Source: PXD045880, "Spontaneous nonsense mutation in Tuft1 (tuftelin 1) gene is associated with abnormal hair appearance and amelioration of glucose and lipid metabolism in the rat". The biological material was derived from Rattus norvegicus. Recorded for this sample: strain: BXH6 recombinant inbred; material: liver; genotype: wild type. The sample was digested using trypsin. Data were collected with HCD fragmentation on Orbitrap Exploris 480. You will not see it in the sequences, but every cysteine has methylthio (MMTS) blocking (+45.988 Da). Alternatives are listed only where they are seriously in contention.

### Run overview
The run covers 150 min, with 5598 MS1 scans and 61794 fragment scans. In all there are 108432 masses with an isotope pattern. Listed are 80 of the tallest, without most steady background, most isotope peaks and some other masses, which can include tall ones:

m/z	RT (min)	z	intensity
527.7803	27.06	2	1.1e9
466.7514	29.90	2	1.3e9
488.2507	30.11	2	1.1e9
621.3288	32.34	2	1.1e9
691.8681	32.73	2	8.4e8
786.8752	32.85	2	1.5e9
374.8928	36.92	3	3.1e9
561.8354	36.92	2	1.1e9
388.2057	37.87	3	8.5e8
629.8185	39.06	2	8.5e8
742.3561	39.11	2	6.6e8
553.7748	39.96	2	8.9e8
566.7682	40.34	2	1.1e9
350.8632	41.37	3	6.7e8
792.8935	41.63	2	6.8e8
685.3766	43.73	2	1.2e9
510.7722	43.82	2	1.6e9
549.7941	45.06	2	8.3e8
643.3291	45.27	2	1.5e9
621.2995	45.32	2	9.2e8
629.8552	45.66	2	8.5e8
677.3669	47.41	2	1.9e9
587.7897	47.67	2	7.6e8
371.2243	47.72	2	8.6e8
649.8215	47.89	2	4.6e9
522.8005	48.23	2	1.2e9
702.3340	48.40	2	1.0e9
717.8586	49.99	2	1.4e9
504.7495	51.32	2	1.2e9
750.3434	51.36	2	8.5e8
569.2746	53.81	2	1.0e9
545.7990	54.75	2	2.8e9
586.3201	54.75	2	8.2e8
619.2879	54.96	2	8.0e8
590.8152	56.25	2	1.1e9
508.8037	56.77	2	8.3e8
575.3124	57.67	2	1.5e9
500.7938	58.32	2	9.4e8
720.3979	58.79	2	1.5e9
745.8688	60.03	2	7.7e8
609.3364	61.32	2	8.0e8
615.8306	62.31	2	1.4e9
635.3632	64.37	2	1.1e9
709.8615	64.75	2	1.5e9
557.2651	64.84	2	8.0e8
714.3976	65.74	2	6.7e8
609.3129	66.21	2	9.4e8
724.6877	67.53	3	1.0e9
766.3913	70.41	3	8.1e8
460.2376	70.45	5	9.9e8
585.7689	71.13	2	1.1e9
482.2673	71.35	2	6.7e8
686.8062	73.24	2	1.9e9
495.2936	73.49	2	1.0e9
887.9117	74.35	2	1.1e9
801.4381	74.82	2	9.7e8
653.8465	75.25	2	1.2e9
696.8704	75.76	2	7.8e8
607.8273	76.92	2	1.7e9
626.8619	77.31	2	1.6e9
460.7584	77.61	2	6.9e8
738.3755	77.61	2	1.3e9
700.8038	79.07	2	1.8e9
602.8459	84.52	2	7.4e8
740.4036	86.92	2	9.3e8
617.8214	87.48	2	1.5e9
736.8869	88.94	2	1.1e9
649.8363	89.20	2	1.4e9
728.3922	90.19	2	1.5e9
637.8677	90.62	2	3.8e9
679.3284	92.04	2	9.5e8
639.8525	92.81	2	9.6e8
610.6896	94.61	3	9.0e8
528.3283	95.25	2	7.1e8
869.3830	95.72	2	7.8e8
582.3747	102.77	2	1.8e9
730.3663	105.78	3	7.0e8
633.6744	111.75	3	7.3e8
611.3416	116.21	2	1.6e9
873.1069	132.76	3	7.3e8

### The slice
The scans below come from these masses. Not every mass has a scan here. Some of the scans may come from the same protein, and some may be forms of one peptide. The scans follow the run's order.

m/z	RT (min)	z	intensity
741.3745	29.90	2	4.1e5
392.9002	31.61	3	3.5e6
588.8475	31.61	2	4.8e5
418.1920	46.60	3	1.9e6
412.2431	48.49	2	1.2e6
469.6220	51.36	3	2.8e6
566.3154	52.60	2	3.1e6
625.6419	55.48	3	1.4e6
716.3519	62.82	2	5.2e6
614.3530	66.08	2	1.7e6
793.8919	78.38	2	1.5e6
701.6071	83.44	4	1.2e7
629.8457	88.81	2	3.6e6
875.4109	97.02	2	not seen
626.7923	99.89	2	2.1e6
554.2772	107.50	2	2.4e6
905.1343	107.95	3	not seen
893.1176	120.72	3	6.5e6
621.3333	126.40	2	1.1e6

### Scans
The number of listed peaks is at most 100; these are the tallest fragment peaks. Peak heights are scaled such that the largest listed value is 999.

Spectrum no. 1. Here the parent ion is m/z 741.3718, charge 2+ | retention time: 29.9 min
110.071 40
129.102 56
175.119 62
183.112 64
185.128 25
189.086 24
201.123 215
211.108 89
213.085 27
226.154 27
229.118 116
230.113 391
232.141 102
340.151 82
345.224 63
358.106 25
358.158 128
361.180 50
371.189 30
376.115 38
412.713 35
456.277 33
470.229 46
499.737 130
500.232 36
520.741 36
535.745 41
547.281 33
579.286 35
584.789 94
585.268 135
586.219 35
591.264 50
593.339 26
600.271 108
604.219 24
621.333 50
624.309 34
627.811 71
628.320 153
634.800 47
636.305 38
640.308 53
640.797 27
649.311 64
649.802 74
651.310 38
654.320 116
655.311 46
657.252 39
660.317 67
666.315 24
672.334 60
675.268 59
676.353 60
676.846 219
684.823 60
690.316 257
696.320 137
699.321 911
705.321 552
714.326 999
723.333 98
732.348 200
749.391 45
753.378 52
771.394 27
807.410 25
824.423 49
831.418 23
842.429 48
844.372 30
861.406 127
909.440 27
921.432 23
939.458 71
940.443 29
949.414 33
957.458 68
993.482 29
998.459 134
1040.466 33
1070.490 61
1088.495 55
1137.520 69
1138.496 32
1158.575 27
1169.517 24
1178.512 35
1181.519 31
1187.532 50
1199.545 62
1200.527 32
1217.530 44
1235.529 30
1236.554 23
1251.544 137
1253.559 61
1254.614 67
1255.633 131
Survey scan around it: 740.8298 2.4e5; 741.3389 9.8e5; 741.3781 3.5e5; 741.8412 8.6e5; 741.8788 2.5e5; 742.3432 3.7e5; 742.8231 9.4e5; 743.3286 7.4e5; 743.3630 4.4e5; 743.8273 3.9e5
What each peak is: y1 175.119, y3 345.224, y5 547.281, y8 861.406, y9 998.459, y9^2 499.737, y11^2 584.789, y12^2 649.311, y13^2 684.823, b2 185.128, b4 371.189, b6 621.333, b7 749.391, b11 1137.520, b13^2 654.320, y8-17 844.372, y12-18^2 640.308, y12-17^2 640.797, a6 593.339, Imm-H 110.071
Matches: {"LAEGLHQGESDVAR": 0.90}
From: MMS19 nucleotide excision repair protein (Mms19, M0R6T4)

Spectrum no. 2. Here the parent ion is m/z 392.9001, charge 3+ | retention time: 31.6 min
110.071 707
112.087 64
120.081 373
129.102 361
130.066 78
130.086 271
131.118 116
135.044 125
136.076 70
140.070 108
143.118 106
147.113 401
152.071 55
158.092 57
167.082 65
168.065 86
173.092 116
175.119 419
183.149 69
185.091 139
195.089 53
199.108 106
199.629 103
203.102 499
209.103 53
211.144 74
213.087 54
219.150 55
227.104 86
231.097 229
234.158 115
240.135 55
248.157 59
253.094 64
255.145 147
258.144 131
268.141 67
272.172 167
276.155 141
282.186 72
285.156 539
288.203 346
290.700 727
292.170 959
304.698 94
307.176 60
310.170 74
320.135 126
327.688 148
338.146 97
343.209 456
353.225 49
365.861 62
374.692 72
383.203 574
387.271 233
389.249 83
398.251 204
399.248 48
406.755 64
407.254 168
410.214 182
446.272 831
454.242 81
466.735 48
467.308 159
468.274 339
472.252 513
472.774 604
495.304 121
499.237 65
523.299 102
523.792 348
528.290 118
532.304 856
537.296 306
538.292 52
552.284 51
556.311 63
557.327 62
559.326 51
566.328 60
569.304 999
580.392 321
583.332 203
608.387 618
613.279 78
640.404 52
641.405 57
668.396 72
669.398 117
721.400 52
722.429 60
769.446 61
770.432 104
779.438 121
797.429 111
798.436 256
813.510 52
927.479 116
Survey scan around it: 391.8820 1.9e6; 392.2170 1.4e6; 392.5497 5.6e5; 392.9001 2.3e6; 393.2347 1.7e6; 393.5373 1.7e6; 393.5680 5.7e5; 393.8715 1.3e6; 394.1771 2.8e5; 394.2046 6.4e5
What each peak is: y1 175.119, y2 272.172, y3 343.209, y4 472.252, y5 569.304, y5^2 285.156, y7 779.438, y8^2 468.274, y9^2 532.304, b3 398.251, b3^2 199.629, b4 495.304, b4^2 248.157, b5 608.387, b5^2 304.698, b6^2 353.225, y1-17 158.092, y2-17 255.145, y4-18 454.242, y9-18^2 523.299, y9-17^2 523.792, a4 467.308, a5 580.392, Imm-R-17 112.087
Matches: {"LQRPLPEAPR": 0.99}
From: Peroxisomal leader peptide-processing protease (Tysnd1, F7FC90)

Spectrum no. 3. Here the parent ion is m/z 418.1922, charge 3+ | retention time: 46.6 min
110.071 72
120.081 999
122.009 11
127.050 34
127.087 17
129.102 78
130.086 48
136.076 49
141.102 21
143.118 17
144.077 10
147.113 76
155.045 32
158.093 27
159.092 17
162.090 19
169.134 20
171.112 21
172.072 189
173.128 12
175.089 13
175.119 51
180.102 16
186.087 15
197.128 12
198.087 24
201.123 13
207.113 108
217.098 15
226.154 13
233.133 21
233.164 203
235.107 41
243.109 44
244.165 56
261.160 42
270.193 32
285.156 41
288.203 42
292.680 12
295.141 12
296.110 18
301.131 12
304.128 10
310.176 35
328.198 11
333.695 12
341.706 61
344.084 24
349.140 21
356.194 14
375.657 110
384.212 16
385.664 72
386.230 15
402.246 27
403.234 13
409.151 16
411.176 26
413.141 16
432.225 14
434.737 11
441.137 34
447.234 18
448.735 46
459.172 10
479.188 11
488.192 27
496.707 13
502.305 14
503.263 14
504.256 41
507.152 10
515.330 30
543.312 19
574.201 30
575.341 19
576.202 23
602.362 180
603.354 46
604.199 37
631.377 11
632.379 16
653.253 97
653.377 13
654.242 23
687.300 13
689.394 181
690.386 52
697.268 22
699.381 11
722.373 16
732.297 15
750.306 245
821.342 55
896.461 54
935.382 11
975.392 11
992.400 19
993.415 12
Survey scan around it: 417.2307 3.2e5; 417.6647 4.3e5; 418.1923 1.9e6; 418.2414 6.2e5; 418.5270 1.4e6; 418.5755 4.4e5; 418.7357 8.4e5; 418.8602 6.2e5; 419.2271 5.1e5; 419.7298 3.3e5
What each peak is: y1 147.113, y2 310.176, y3 447.234, y4 504.256, y5 653.253, y6 750.306, y6^2 375.657, y7 821.342, y7^2 411.176, y8 935.382, y9 992.400, y9^2 496.707, b2 261.160, b4 432.225, b5 503.263, y1-18 129.102, y1-17 130.086, y9-17^2 488.192, a2 233.164, int LG-28 143.118, int GN-28 144.077, int NA-28 158.093, int LG 171.112, int GN 172.072, int NA 186.087, int GNA 243.109, int LGN 285.156, int HY 301.131, int CGH 344.084, int LGNA 356.194, int PCGH 441.137, int PCGHY 604.199, Imm-H 110.071, Imm-F 120.081, Imm-Y 136.076
Matches: {"FLGNAPCGHYK": 0.99}
From: Large ribosomal subunit protein mL46 (Mrpl46, Q5RK00)

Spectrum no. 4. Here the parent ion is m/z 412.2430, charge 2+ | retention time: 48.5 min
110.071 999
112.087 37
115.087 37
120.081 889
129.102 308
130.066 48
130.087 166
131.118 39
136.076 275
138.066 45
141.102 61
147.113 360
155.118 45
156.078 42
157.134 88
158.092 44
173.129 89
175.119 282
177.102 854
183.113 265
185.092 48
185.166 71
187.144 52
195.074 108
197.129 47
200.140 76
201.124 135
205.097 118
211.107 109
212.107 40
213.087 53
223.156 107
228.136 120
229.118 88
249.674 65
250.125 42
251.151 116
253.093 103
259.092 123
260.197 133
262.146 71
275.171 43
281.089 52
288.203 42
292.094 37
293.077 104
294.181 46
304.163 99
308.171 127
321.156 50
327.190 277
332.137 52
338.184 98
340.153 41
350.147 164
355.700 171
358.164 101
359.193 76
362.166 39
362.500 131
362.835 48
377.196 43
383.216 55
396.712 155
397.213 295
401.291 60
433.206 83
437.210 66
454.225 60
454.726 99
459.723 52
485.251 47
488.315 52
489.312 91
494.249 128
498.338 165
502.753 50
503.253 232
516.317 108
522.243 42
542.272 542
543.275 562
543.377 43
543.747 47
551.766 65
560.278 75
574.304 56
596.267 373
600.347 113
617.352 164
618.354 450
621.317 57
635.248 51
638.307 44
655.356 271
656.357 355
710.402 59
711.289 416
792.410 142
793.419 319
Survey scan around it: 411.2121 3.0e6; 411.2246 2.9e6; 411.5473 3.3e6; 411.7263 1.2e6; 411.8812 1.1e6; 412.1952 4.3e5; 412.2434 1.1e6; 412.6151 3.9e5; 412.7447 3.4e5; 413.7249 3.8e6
What each peak is: y1 175.119, y2 288.203, y4 516.317, y6 710.402, y6^2 355.700, b2 251.151, b3 308.171, b4 437.210, y1-17 158.092, a2 223.156, Imm-H 110.071, Imm-R-17 112.087
Matches: {"LHGEVLR": 0.80, "LHGEVIR": 0.10}
Leucine and isoleucine cannot be told apart here.
From: Unconventional myosin-IXb (Myo9b, Q63358) (or a close relative)

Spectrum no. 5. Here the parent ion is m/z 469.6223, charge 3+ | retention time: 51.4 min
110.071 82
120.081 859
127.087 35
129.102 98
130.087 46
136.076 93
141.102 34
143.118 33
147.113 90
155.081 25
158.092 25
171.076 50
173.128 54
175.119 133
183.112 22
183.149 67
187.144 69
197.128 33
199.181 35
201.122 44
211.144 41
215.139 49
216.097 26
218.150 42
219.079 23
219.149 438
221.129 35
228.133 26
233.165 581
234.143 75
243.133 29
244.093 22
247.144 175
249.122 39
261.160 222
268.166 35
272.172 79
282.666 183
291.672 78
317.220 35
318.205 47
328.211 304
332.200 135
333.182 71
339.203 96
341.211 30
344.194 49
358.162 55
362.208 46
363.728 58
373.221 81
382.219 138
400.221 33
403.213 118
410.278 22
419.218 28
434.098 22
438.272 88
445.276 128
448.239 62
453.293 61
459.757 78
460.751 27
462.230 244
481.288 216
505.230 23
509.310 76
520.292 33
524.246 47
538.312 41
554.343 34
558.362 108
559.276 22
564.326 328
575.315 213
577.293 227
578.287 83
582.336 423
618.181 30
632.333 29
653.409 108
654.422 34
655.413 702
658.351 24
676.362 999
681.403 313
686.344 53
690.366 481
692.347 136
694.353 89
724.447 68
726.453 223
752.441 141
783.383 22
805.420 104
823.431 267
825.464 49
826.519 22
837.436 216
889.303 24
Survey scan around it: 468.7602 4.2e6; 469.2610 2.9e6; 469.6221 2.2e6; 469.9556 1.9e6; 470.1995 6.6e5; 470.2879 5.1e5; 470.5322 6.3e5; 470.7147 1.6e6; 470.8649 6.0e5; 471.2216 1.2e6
What each peak is: y1 147.113, y2 218.150, y3 317.220, y5 445.276, y6 558.362, y7 655.413, y7^2 328.211, y8 726.453, y8^2 363.728, b4 382.219, b5 481.288, b6 582.336, b6^2 291.672, b7 681.403, b8 752.441, y1-18 129.102, y1-17 130.087, y2-17 201.122, b6-18 564.326, b6-18^2 282.666, b7-18^2 332.200, a5 453.293, a6 554.343, a7 653.409, a8 724.447, int GAV 228.133, int PAV 268.166, int APLG 339.203, int PLGAV 438.272, int PLGAVA 509.310
Matches: {"RGPAVTVAPLGAVAK": 0.99}
From: Peroxisomal leader peptide-processing protease (Tysnd1, F7FC90)
Probably mixed in: M(ox)CHPSVDGFTPR, 3+, precursor 470.20. Ions: y1 175.119, y2 272.172, y3 373.221, b3 434.098, y4 520.292, b5 618.181, b8 889.303

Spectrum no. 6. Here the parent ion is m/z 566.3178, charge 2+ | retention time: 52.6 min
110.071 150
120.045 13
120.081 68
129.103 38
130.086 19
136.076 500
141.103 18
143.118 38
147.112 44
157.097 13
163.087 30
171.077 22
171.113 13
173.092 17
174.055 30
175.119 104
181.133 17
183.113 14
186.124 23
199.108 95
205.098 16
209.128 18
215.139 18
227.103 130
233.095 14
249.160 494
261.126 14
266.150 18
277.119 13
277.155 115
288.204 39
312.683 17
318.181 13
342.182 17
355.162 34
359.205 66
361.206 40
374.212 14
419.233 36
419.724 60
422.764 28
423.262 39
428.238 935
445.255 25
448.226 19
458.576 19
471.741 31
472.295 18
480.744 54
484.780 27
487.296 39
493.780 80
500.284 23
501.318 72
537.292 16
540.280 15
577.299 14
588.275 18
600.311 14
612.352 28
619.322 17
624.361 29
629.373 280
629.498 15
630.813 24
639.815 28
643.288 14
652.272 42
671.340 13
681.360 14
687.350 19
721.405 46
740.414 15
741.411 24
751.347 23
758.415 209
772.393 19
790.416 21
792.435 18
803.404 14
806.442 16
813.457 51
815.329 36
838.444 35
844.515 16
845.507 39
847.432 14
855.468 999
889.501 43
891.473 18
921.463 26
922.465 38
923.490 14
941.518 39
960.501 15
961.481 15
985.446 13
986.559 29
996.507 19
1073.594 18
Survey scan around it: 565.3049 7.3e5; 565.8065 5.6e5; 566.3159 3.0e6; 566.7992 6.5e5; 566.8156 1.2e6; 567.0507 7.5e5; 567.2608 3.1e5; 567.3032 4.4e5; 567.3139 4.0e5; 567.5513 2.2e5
What each peak is: y1 175.119, y2 288.204, y4 501.318, y5 629.373, y6 758.415, y7 855.468, y7^2 428.238, y8^2 484.780, b2 277.155, y5-17 612.352, y7-17 838.444, y7-18^2 419.233, y7-17^2 419.724, a2 249.160, int PE-28 199.108, int PE 227.103, int PEQ 355.162, int PEQNVL 681.360, Imm-Y 136.076
Matches: {"YLPEQNVLR": 0.90}
From: Diaphanous-related formin 2 (Diaph2, A0A8I5ZUN2)

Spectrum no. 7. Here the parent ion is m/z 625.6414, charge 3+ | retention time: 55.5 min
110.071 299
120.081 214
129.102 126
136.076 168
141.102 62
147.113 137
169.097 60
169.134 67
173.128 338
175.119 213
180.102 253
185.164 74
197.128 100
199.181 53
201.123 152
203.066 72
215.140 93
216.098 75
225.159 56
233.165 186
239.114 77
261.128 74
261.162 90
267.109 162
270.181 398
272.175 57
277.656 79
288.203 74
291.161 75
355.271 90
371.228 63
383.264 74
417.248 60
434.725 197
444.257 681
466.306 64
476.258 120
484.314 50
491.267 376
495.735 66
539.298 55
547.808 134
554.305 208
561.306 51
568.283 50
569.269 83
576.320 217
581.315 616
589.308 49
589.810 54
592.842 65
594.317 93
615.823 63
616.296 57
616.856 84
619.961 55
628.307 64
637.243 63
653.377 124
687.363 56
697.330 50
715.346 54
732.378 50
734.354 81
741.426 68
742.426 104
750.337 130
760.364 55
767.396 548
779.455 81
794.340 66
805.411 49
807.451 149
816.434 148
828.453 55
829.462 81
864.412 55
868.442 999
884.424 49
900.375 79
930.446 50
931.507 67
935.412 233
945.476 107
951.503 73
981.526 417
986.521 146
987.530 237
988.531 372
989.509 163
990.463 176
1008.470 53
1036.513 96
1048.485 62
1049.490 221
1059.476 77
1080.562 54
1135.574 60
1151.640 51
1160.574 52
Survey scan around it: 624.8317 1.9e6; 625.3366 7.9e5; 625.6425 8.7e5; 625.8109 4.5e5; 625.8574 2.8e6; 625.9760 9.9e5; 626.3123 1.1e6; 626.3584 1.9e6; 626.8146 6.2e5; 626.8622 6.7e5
What each peak is: y1 175.119, y2 288.203, y3 417.248, y4 554.305, y4^2 277.656, y5 653.377, y6 816.434, y7 945.476, y9 1160.574, b2 267.109, b5 628.307, b6 715.346, b8 930.446, b9 1059.476, b6-18 697.330, a2 239.114, p-17^3 619.961, Imm-H 110.071, Imm-F 120.081, Imm-Y 136.076
Matches: {"HEFTLSSQEYVHELR": 0.99}
From: Diaphanous-related formin 2 (Diaph2, A0A8I5ZUN2)
Probably mixed in: VGIITWHPTAR, 2+, precursor 625.86. Ions: b3 270.181, b4 383.264, y4 444.257, b5 484.314, y5 581.315, y6 767.396, b7 807.451, y7 868.442, y8 981.526, y10 1151.640

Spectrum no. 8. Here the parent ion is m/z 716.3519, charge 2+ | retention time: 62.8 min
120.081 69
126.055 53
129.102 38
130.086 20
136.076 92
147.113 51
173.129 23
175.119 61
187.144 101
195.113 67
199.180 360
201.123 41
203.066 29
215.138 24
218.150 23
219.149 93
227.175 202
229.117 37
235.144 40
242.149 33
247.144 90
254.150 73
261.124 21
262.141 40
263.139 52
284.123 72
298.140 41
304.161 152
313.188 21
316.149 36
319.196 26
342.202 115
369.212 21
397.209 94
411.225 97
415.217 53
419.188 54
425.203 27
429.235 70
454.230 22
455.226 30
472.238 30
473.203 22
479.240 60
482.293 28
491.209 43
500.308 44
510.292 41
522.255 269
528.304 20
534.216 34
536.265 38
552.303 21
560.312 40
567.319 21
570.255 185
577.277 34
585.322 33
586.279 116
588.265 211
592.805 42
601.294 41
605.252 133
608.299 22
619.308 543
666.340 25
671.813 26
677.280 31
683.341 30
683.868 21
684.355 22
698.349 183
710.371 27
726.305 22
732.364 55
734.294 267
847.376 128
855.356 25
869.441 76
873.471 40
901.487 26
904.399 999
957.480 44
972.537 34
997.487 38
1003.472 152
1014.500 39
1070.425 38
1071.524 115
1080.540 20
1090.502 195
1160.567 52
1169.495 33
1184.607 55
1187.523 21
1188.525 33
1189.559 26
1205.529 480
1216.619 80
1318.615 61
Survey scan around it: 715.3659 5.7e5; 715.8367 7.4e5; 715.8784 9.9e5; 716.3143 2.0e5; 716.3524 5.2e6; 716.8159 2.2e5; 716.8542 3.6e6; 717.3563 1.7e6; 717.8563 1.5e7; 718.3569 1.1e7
What each peak is: y1 175.119, y2 304.161, y3 419.188, y4 534.216, y5 605.252, y6 734.294, y7 847.376, y8 904.399, y9 1003.472, y10 1090.502, y11 1205.529, y12 1318.615, b2 227.175, b3 342.202, b4 429.235, b5 528.304, b6 585.322, y11-18 1187.523, b4-18 411.225, b5-18 510.292, b6-18 567.319, a2 199.180, a5 500.308, int LD-28 201.123, int DS 203.066, int LD 229.117, int LDS-18 298.140, int LDS 316.149, int LDSV 415.217
Matches: {"ILDSVGIEADDER": 0.99}
From: Large ribosomal subunit protein P2 (Rplp2, P02401)

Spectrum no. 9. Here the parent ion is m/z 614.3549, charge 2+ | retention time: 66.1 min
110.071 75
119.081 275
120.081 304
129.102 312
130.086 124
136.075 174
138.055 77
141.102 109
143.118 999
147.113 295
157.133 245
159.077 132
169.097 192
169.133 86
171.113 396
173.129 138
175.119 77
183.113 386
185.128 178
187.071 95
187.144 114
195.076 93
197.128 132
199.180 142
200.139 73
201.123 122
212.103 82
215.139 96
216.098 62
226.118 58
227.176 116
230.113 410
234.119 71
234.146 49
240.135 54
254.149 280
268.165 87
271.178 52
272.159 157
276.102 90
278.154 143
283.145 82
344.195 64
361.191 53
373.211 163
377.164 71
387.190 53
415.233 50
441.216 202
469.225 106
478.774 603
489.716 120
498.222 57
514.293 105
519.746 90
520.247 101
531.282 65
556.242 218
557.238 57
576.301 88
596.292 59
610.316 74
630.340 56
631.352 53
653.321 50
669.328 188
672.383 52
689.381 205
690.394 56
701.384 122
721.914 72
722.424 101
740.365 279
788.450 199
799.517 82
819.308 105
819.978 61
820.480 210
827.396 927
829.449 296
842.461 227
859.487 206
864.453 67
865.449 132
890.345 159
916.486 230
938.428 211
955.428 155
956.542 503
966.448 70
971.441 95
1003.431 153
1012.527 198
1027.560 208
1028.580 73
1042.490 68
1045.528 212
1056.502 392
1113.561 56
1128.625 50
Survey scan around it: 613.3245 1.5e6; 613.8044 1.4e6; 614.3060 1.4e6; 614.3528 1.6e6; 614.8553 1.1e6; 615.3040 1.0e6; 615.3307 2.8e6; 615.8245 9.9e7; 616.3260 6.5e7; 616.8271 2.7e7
What each peak is: y1 147.113, y2 234.146, y5 576.301, y6 689.381, y7 788.450, y8 859.487, y9 956.542, y9^2 478.774, y10^2 514.293, y11 1128.625, b2 201.123, b3 272.159, y1-18 129.102, y1-17 130.086, y8-17 842.461, b2-18 183.113, b3-18 254.149, b9-17 864.453, a2 173.129, int APA 240.135, int PAV 268.165, int PAVLND 610.316
Matches: {"VTAPAVLNDISK": 0.99}
From: Proline-rich coiled-coil 2C (Prrc2c, A0ABK0LXS5)

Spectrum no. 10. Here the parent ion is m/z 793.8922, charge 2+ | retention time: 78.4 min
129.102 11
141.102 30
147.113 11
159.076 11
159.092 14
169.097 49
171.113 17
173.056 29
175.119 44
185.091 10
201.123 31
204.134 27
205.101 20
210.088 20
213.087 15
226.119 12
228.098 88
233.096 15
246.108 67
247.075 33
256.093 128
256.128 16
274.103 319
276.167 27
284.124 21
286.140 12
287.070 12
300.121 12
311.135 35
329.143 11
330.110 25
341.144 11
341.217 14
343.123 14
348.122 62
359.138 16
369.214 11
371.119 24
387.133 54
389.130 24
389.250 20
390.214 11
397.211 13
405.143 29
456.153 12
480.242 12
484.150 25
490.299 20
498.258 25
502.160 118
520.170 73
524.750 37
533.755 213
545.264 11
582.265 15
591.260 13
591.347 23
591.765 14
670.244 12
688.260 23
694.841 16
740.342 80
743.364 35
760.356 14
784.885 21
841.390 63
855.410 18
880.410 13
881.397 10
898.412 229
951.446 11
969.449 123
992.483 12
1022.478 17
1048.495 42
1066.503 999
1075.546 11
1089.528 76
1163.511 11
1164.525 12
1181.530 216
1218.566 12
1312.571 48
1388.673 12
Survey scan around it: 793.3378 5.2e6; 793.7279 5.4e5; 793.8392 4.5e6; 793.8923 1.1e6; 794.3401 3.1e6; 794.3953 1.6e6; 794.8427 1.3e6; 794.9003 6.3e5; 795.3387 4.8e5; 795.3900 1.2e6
What each peak is: y1 147.113, y2 204.134, y3 390.214, y7 855.410, y8 992.483, y9 1089.528, y9^2 545.264, y10 1218.566, y12 1388.673, y12^2 694.841, y13^2 743.364, b3 256.128, b4 369.214, b5 498.258, y1-18 129.102, b5-18 480.242, a2 171.113, a4 341.217, p-18^2 784.885, Imm-W 159.092
Matches: {"TPGLEPHGFNFWGK": 0.90}
From: Tryptophan 2,3-dioxygenase (Tdo2, P21643)
Probably mixed in: DGTMDPAGTCTTLTR, 2+, precursor 793.34. Ions: b2 173.056, y1 175.119, b3 274.103, y2 276.167, y3 389.250, b4 405.143, y4 490.299, b5 520.170, y5 591.347, b7 688.260, y6 740.342, y7 841.390, y8 898.412, y9 969.449, y10 1066.503, y11 1181.530, y12 1312.571

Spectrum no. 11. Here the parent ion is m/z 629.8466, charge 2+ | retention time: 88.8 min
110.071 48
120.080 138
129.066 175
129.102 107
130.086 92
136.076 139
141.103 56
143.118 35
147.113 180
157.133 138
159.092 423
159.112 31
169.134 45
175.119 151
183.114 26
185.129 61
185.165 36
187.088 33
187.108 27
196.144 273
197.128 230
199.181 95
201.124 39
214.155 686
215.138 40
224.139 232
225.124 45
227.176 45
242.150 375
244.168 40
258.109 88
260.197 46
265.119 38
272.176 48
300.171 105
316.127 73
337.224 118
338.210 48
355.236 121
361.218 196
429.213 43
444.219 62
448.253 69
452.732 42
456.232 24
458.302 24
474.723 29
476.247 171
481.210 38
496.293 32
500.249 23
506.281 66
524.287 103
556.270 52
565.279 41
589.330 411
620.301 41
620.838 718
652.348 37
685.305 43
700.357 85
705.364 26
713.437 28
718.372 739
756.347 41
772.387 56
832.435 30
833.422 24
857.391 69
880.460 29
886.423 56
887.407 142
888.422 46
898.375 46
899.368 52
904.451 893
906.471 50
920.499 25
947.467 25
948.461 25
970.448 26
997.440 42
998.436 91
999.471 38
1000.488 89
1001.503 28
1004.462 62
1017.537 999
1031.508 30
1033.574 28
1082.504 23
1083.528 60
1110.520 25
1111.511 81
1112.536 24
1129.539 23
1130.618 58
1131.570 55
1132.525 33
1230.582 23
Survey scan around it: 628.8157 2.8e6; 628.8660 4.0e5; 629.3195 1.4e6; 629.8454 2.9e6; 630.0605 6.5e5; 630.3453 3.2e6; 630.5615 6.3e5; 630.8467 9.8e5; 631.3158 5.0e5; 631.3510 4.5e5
What each peak is: y1 175.119, y3 361.218, y4 476.247, y5 589.330, y6 718.372, y7 904.451, y7^2 452.732, y8 1017.537, y9 1130.618, b2 242.150, b3 355.236, y6-18 700.357, y7-17^2 444.219, b2-18 224.139, b2-17 225.124, b3-18 337.224, b3-17 338.210, b4-17 524.287, b5-18 652.348, b7-18 880.460, a2 214.155, p-18^2 620.838, int SV-28 159.112, int SV 187.108, int IL-28 199.181, int IL 227.176, int LW-28 272.176, int LW 300.171, int WE 316.127, int LWE 429.213, Imm-W 159.092
Matches: {"QILWELDSVR": 0.99}
From: Tryptophan 2,3-dioxygenase (Tdo2, P21643)

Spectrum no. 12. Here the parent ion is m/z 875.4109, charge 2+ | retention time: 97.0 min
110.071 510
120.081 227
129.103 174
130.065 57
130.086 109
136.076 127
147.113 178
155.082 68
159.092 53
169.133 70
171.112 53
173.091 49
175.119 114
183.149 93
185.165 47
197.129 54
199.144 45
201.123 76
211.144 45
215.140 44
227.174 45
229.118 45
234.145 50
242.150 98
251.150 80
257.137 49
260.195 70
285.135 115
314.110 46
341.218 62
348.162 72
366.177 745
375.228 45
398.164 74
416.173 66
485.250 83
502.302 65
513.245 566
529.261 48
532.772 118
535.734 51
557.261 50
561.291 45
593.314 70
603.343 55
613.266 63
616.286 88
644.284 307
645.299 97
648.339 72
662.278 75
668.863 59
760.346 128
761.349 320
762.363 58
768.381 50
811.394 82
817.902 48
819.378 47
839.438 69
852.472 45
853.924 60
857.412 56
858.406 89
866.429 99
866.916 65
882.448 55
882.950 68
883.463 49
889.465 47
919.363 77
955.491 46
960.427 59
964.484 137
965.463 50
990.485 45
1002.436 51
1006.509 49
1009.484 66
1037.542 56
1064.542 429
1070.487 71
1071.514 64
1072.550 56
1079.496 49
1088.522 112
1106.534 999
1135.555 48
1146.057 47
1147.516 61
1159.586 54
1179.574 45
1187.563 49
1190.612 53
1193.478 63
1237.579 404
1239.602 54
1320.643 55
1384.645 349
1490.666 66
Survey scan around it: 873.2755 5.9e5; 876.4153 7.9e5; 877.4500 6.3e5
What each peak is: y1 147.113, y2 260.195, y5 502.302, y6 603.343, y10 1009.484, y11 1106.534, y12 1237.579, y13 1384.645, y14^2 761.349, y15^2 817.902, b2 229.118, b3 366.177, b4 513.245, b5 644.284, y1-18 129.103, y1-17 130.086, y11-18 1088.522, b3-18 348.162, a2 201.123, a4 485.250, int GL 171.112, int LT-18 197.129, int LT 215.140, int IH 251.150, int HF 285.135, int HFM 416.173, int IHFM 529.261, Imm-H 110.071, Imm-F 120.081
Matches: {"DIHFMPCSGLTGANLK": 0.60, "DIHFMPCSGLTGANIK": 0.35}
Leucine and isoleucine cannot be told apart here.
From: G1 to S phase transition 1 (Gspt1, M0RC00)

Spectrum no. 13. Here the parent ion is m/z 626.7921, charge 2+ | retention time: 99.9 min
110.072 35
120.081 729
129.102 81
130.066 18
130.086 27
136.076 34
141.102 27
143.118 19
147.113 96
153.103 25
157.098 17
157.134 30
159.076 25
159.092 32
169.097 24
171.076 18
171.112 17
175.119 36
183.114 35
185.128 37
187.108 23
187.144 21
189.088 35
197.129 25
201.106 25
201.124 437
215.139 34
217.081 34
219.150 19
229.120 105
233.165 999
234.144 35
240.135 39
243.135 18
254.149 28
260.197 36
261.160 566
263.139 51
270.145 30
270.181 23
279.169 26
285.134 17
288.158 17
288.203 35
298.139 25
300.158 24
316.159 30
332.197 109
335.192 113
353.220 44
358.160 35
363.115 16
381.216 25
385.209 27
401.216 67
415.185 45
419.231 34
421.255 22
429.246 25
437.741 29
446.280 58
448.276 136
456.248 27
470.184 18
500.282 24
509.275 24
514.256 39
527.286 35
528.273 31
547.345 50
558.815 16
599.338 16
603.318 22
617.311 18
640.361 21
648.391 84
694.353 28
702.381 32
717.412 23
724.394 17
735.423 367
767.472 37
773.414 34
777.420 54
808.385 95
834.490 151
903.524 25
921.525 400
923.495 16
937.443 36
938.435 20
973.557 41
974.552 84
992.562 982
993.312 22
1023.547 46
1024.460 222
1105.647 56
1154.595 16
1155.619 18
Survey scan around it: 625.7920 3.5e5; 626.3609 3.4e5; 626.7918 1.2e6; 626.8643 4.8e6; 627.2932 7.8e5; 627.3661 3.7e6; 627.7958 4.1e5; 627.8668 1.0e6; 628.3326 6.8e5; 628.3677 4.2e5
What each peak is: y1 147.113, y2 260.197, y3 446.280, y5 694.353, y6 808.385, y7 937.443, y8 1024.460, b2 229.120, y1-18 129.102, y1-17 130.086, y3-17 429.246, b3-18 298.139, a2 201.124, a3 288.158, Imm-W 159.092
Matches: {"DLSENCVWLK": 0.99}
From: Diaphanous-related formin 2 (Diaph2, A0A8I5ZUN2)
Probably mixed in: FLASVSTVLTSK, 2+, precursor 626.86. Ions: y2 234.144, b2 261.160, b3 332.197, y3 335.192, b4 419.231, y4 448.276, y5 547.345, y6 648.391, y7 735.423, y9 921.525, y10 992.562, y11 1105.647

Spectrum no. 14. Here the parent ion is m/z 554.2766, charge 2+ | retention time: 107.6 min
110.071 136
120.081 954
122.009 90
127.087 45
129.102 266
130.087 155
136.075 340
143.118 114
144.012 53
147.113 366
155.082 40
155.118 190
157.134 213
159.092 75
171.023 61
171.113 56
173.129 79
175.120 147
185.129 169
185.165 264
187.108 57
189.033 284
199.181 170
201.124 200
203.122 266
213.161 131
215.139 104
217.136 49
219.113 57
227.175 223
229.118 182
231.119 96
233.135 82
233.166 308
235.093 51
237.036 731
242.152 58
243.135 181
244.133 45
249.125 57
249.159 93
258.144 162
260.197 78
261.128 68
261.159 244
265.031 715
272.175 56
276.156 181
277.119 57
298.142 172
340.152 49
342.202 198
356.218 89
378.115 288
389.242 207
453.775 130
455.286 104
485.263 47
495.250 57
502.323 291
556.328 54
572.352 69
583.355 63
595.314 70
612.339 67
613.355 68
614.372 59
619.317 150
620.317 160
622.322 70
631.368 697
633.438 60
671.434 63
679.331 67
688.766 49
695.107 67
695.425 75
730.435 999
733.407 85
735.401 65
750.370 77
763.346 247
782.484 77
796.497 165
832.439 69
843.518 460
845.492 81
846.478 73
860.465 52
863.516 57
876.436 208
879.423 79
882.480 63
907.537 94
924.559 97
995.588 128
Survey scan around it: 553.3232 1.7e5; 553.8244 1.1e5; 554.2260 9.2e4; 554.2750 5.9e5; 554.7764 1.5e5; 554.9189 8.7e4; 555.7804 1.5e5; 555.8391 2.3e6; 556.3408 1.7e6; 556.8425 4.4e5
What each peak is: y1 147.113, y2 276.156, y3 389.242, y4 502.323, y5 631.368, y6 730.435, y7 843.518, b2 265.031, b3 378.115, y1-18 129.102, y1-17 130.087, y2-18 258.144, y5-18 613.355, a2 237.036, int LVE 342.202, int ELL 356.218, int LVEL 455.286, int ELLE 485.263
Matches: {"DCLVELLEK": 0.99}
From: Queuosine 5'-phosphate N-glycosylase/hydrolase (Qng1, A6KAK3)

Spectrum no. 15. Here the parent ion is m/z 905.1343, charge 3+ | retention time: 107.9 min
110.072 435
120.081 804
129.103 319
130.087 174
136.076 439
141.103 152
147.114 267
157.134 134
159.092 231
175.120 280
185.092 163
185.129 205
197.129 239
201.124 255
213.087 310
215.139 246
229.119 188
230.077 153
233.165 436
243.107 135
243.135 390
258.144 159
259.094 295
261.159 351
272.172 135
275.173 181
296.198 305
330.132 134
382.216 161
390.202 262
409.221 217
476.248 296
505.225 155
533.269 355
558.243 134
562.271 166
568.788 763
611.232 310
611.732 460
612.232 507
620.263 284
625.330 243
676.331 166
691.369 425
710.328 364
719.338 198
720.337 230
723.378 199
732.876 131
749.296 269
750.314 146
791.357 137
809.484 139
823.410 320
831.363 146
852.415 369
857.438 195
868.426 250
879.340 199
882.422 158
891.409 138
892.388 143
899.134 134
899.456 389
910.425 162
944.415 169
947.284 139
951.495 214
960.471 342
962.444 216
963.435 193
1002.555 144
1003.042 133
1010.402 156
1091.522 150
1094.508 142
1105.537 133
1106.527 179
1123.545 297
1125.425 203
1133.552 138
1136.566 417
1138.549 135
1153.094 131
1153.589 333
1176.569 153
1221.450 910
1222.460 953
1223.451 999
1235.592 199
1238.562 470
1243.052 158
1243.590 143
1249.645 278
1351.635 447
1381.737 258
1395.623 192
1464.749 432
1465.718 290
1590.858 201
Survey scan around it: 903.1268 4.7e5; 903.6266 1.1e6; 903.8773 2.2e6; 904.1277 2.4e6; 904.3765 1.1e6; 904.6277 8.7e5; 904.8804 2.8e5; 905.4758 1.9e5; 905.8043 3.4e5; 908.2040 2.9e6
What each peak is: y1 175.120, y3 409.221, y5 710.328, y6 823.410, y7 960.471, y8 1123.545, y8^2 562.271, y9 1238.562, y10 1351.635, y10^2 676.331, y11 1464.749, y11^2 732.876, b7 723.378, b8 852.415, b9 951.495, b9^2 476.248, b10^2 533.269, b11 1136.566, b11^2 568.788, b12 1249.645, b12^2 625.330, b15 1590.858, b20^2 1153.094, y8-18 1105.537, y8-17 1106.527, p-18^3 899.134, p-17^3 899.456, Imm-H 110.072, Imm-Y 136.076, Imm-W 159.092, b20^2 M+1 1153.589
Matches: {"RGESPPVEVNAILLDYHLWDYAR": 0.99}
From: Queuosine 5'-phosphate N-glycosylase/hydrolase (Qng1, A6KAK3)

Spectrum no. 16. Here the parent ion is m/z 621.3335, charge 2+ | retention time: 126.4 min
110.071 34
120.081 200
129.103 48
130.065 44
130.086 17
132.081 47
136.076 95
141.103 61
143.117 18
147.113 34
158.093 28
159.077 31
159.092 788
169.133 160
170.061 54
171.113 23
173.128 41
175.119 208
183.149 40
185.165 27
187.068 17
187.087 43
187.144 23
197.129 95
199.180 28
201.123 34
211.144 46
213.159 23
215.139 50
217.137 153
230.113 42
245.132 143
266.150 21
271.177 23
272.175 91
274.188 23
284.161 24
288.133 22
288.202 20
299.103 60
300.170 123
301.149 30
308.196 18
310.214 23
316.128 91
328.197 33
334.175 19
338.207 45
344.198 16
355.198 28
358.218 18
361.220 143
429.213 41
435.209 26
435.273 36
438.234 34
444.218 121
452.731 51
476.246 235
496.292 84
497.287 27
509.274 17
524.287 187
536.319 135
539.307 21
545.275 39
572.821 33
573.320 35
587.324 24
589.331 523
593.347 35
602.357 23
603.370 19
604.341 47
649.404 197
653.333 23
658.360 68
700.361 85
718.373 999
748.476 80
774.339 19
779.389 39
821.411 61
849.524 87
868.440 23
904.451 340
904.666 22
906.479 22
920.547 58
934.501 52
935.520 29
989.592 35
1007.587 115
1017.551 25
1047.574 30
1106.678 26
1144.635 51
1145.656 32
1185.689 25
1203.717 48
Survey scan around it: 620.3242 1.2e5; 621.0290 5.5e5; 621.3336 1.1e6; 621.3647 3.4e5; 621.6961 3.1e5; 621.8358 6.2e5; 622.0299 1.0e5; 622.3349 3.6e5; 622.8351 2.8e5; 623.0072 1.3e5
Against scan 11, the neutral mass is about 17.03 Da lighter. The peaks in common include scan 11's y1, y3, y4, y5, y6, y7 and y7^2. Moved by the same mass: that scan's b3 to 338.207.
What each peak is: y1 175.119, y2 274.188, y3 361.220, y4 476.246, y5 589.331, y6 718.373, y7 904.451, y7^2 452.731, y8^2 509.274, b3 338.207, b4 524.287, b5 653.333, y1-17 158.093, y6-18 700.361, y7-17^2 444.218, a2 197.129, a3 310.214, a4 496.292, int LW-28 272.175, int WE-28 288.133, int LW 300.170, int WE 316.128, int LWE 429.213, Imm-W 159.092
Matches: {"(pyro)-QILWELDSVR": 0.99}
From: Tryptophan 2,3-dioxygenase (Tdo2, P21643)

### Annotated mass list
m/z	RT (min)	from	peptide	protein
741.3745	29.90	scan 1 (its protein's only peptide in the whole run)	LAEGLHQGESDVAR	Mms19 (rests on one peptide)
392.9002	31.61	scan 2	LQRPLPEAPR	Tysnd1
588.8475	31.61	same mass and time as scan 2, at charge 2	LQRPLPEAPR	Tysnd1
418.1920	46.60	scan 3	FLGNAPCGHYK	Mrpl46
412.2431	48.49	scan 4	LHGEVLR (I or L uncertain)	Myo9b (or a close relative)
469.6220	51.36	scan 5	RGPAVTVAPLGAVAK	Tysnd1
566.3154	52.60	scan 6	YLPEQNVLR	Diaph2
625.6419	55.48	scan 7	HEFTLSSQEYVHELR	Diaph2
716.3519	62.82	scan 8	ILDSVGIEADDER	Rplp2
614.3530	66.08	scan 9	VTAPAVLNDISK	Prrc2c
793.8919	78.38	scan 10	TPGLEPHGFNFWGK	Tdo2
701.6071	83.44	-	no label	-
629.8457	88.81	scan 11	QILWELDSVR	Tdo2
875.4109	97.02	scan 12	DIHFMPCSGLTGANLK (I or L uncertain)	Gspt1
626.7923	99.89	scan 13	DLSENCVWLK	Diaph2
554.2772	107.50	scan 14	DCLVELLEK	Qng1
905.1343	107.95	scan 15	RGESPPVEVNAILLDYHLWDYAR	Qng1
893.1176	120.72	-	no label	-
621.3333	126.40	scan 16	(pyro)-QILWELDSVR	Tdo2

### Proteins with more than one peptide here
- Scans 2 and 5: 2 peptides of Peroxisomal leader peptide-processing protease (Tysnd1, F7FC90). These scans cover residues 202-216 and 555-564 of its 567 residues.
- Scans 6, 7 and 13: 3 peptides of Diaphanous-related formin 2 (Diaph2, A0A8I5ZUN2). These scans cover residues 166-180, 650-659 and 754-762 of its 1101 residues.
- Scans 10, 11 and 16: 2 peptides of Tryptophan 2,3-dioxygenase (Tdo2, P21643). These scans cover residues 85-94 and 212-225 of its 406 residues.
- Scans 14 and 15: 2 peptides of Queuosine 5'-phosphate N-glycosylase/hydrolase (Qng1, A6KAK3). These scans cover residues 291-322 of its 341 residues.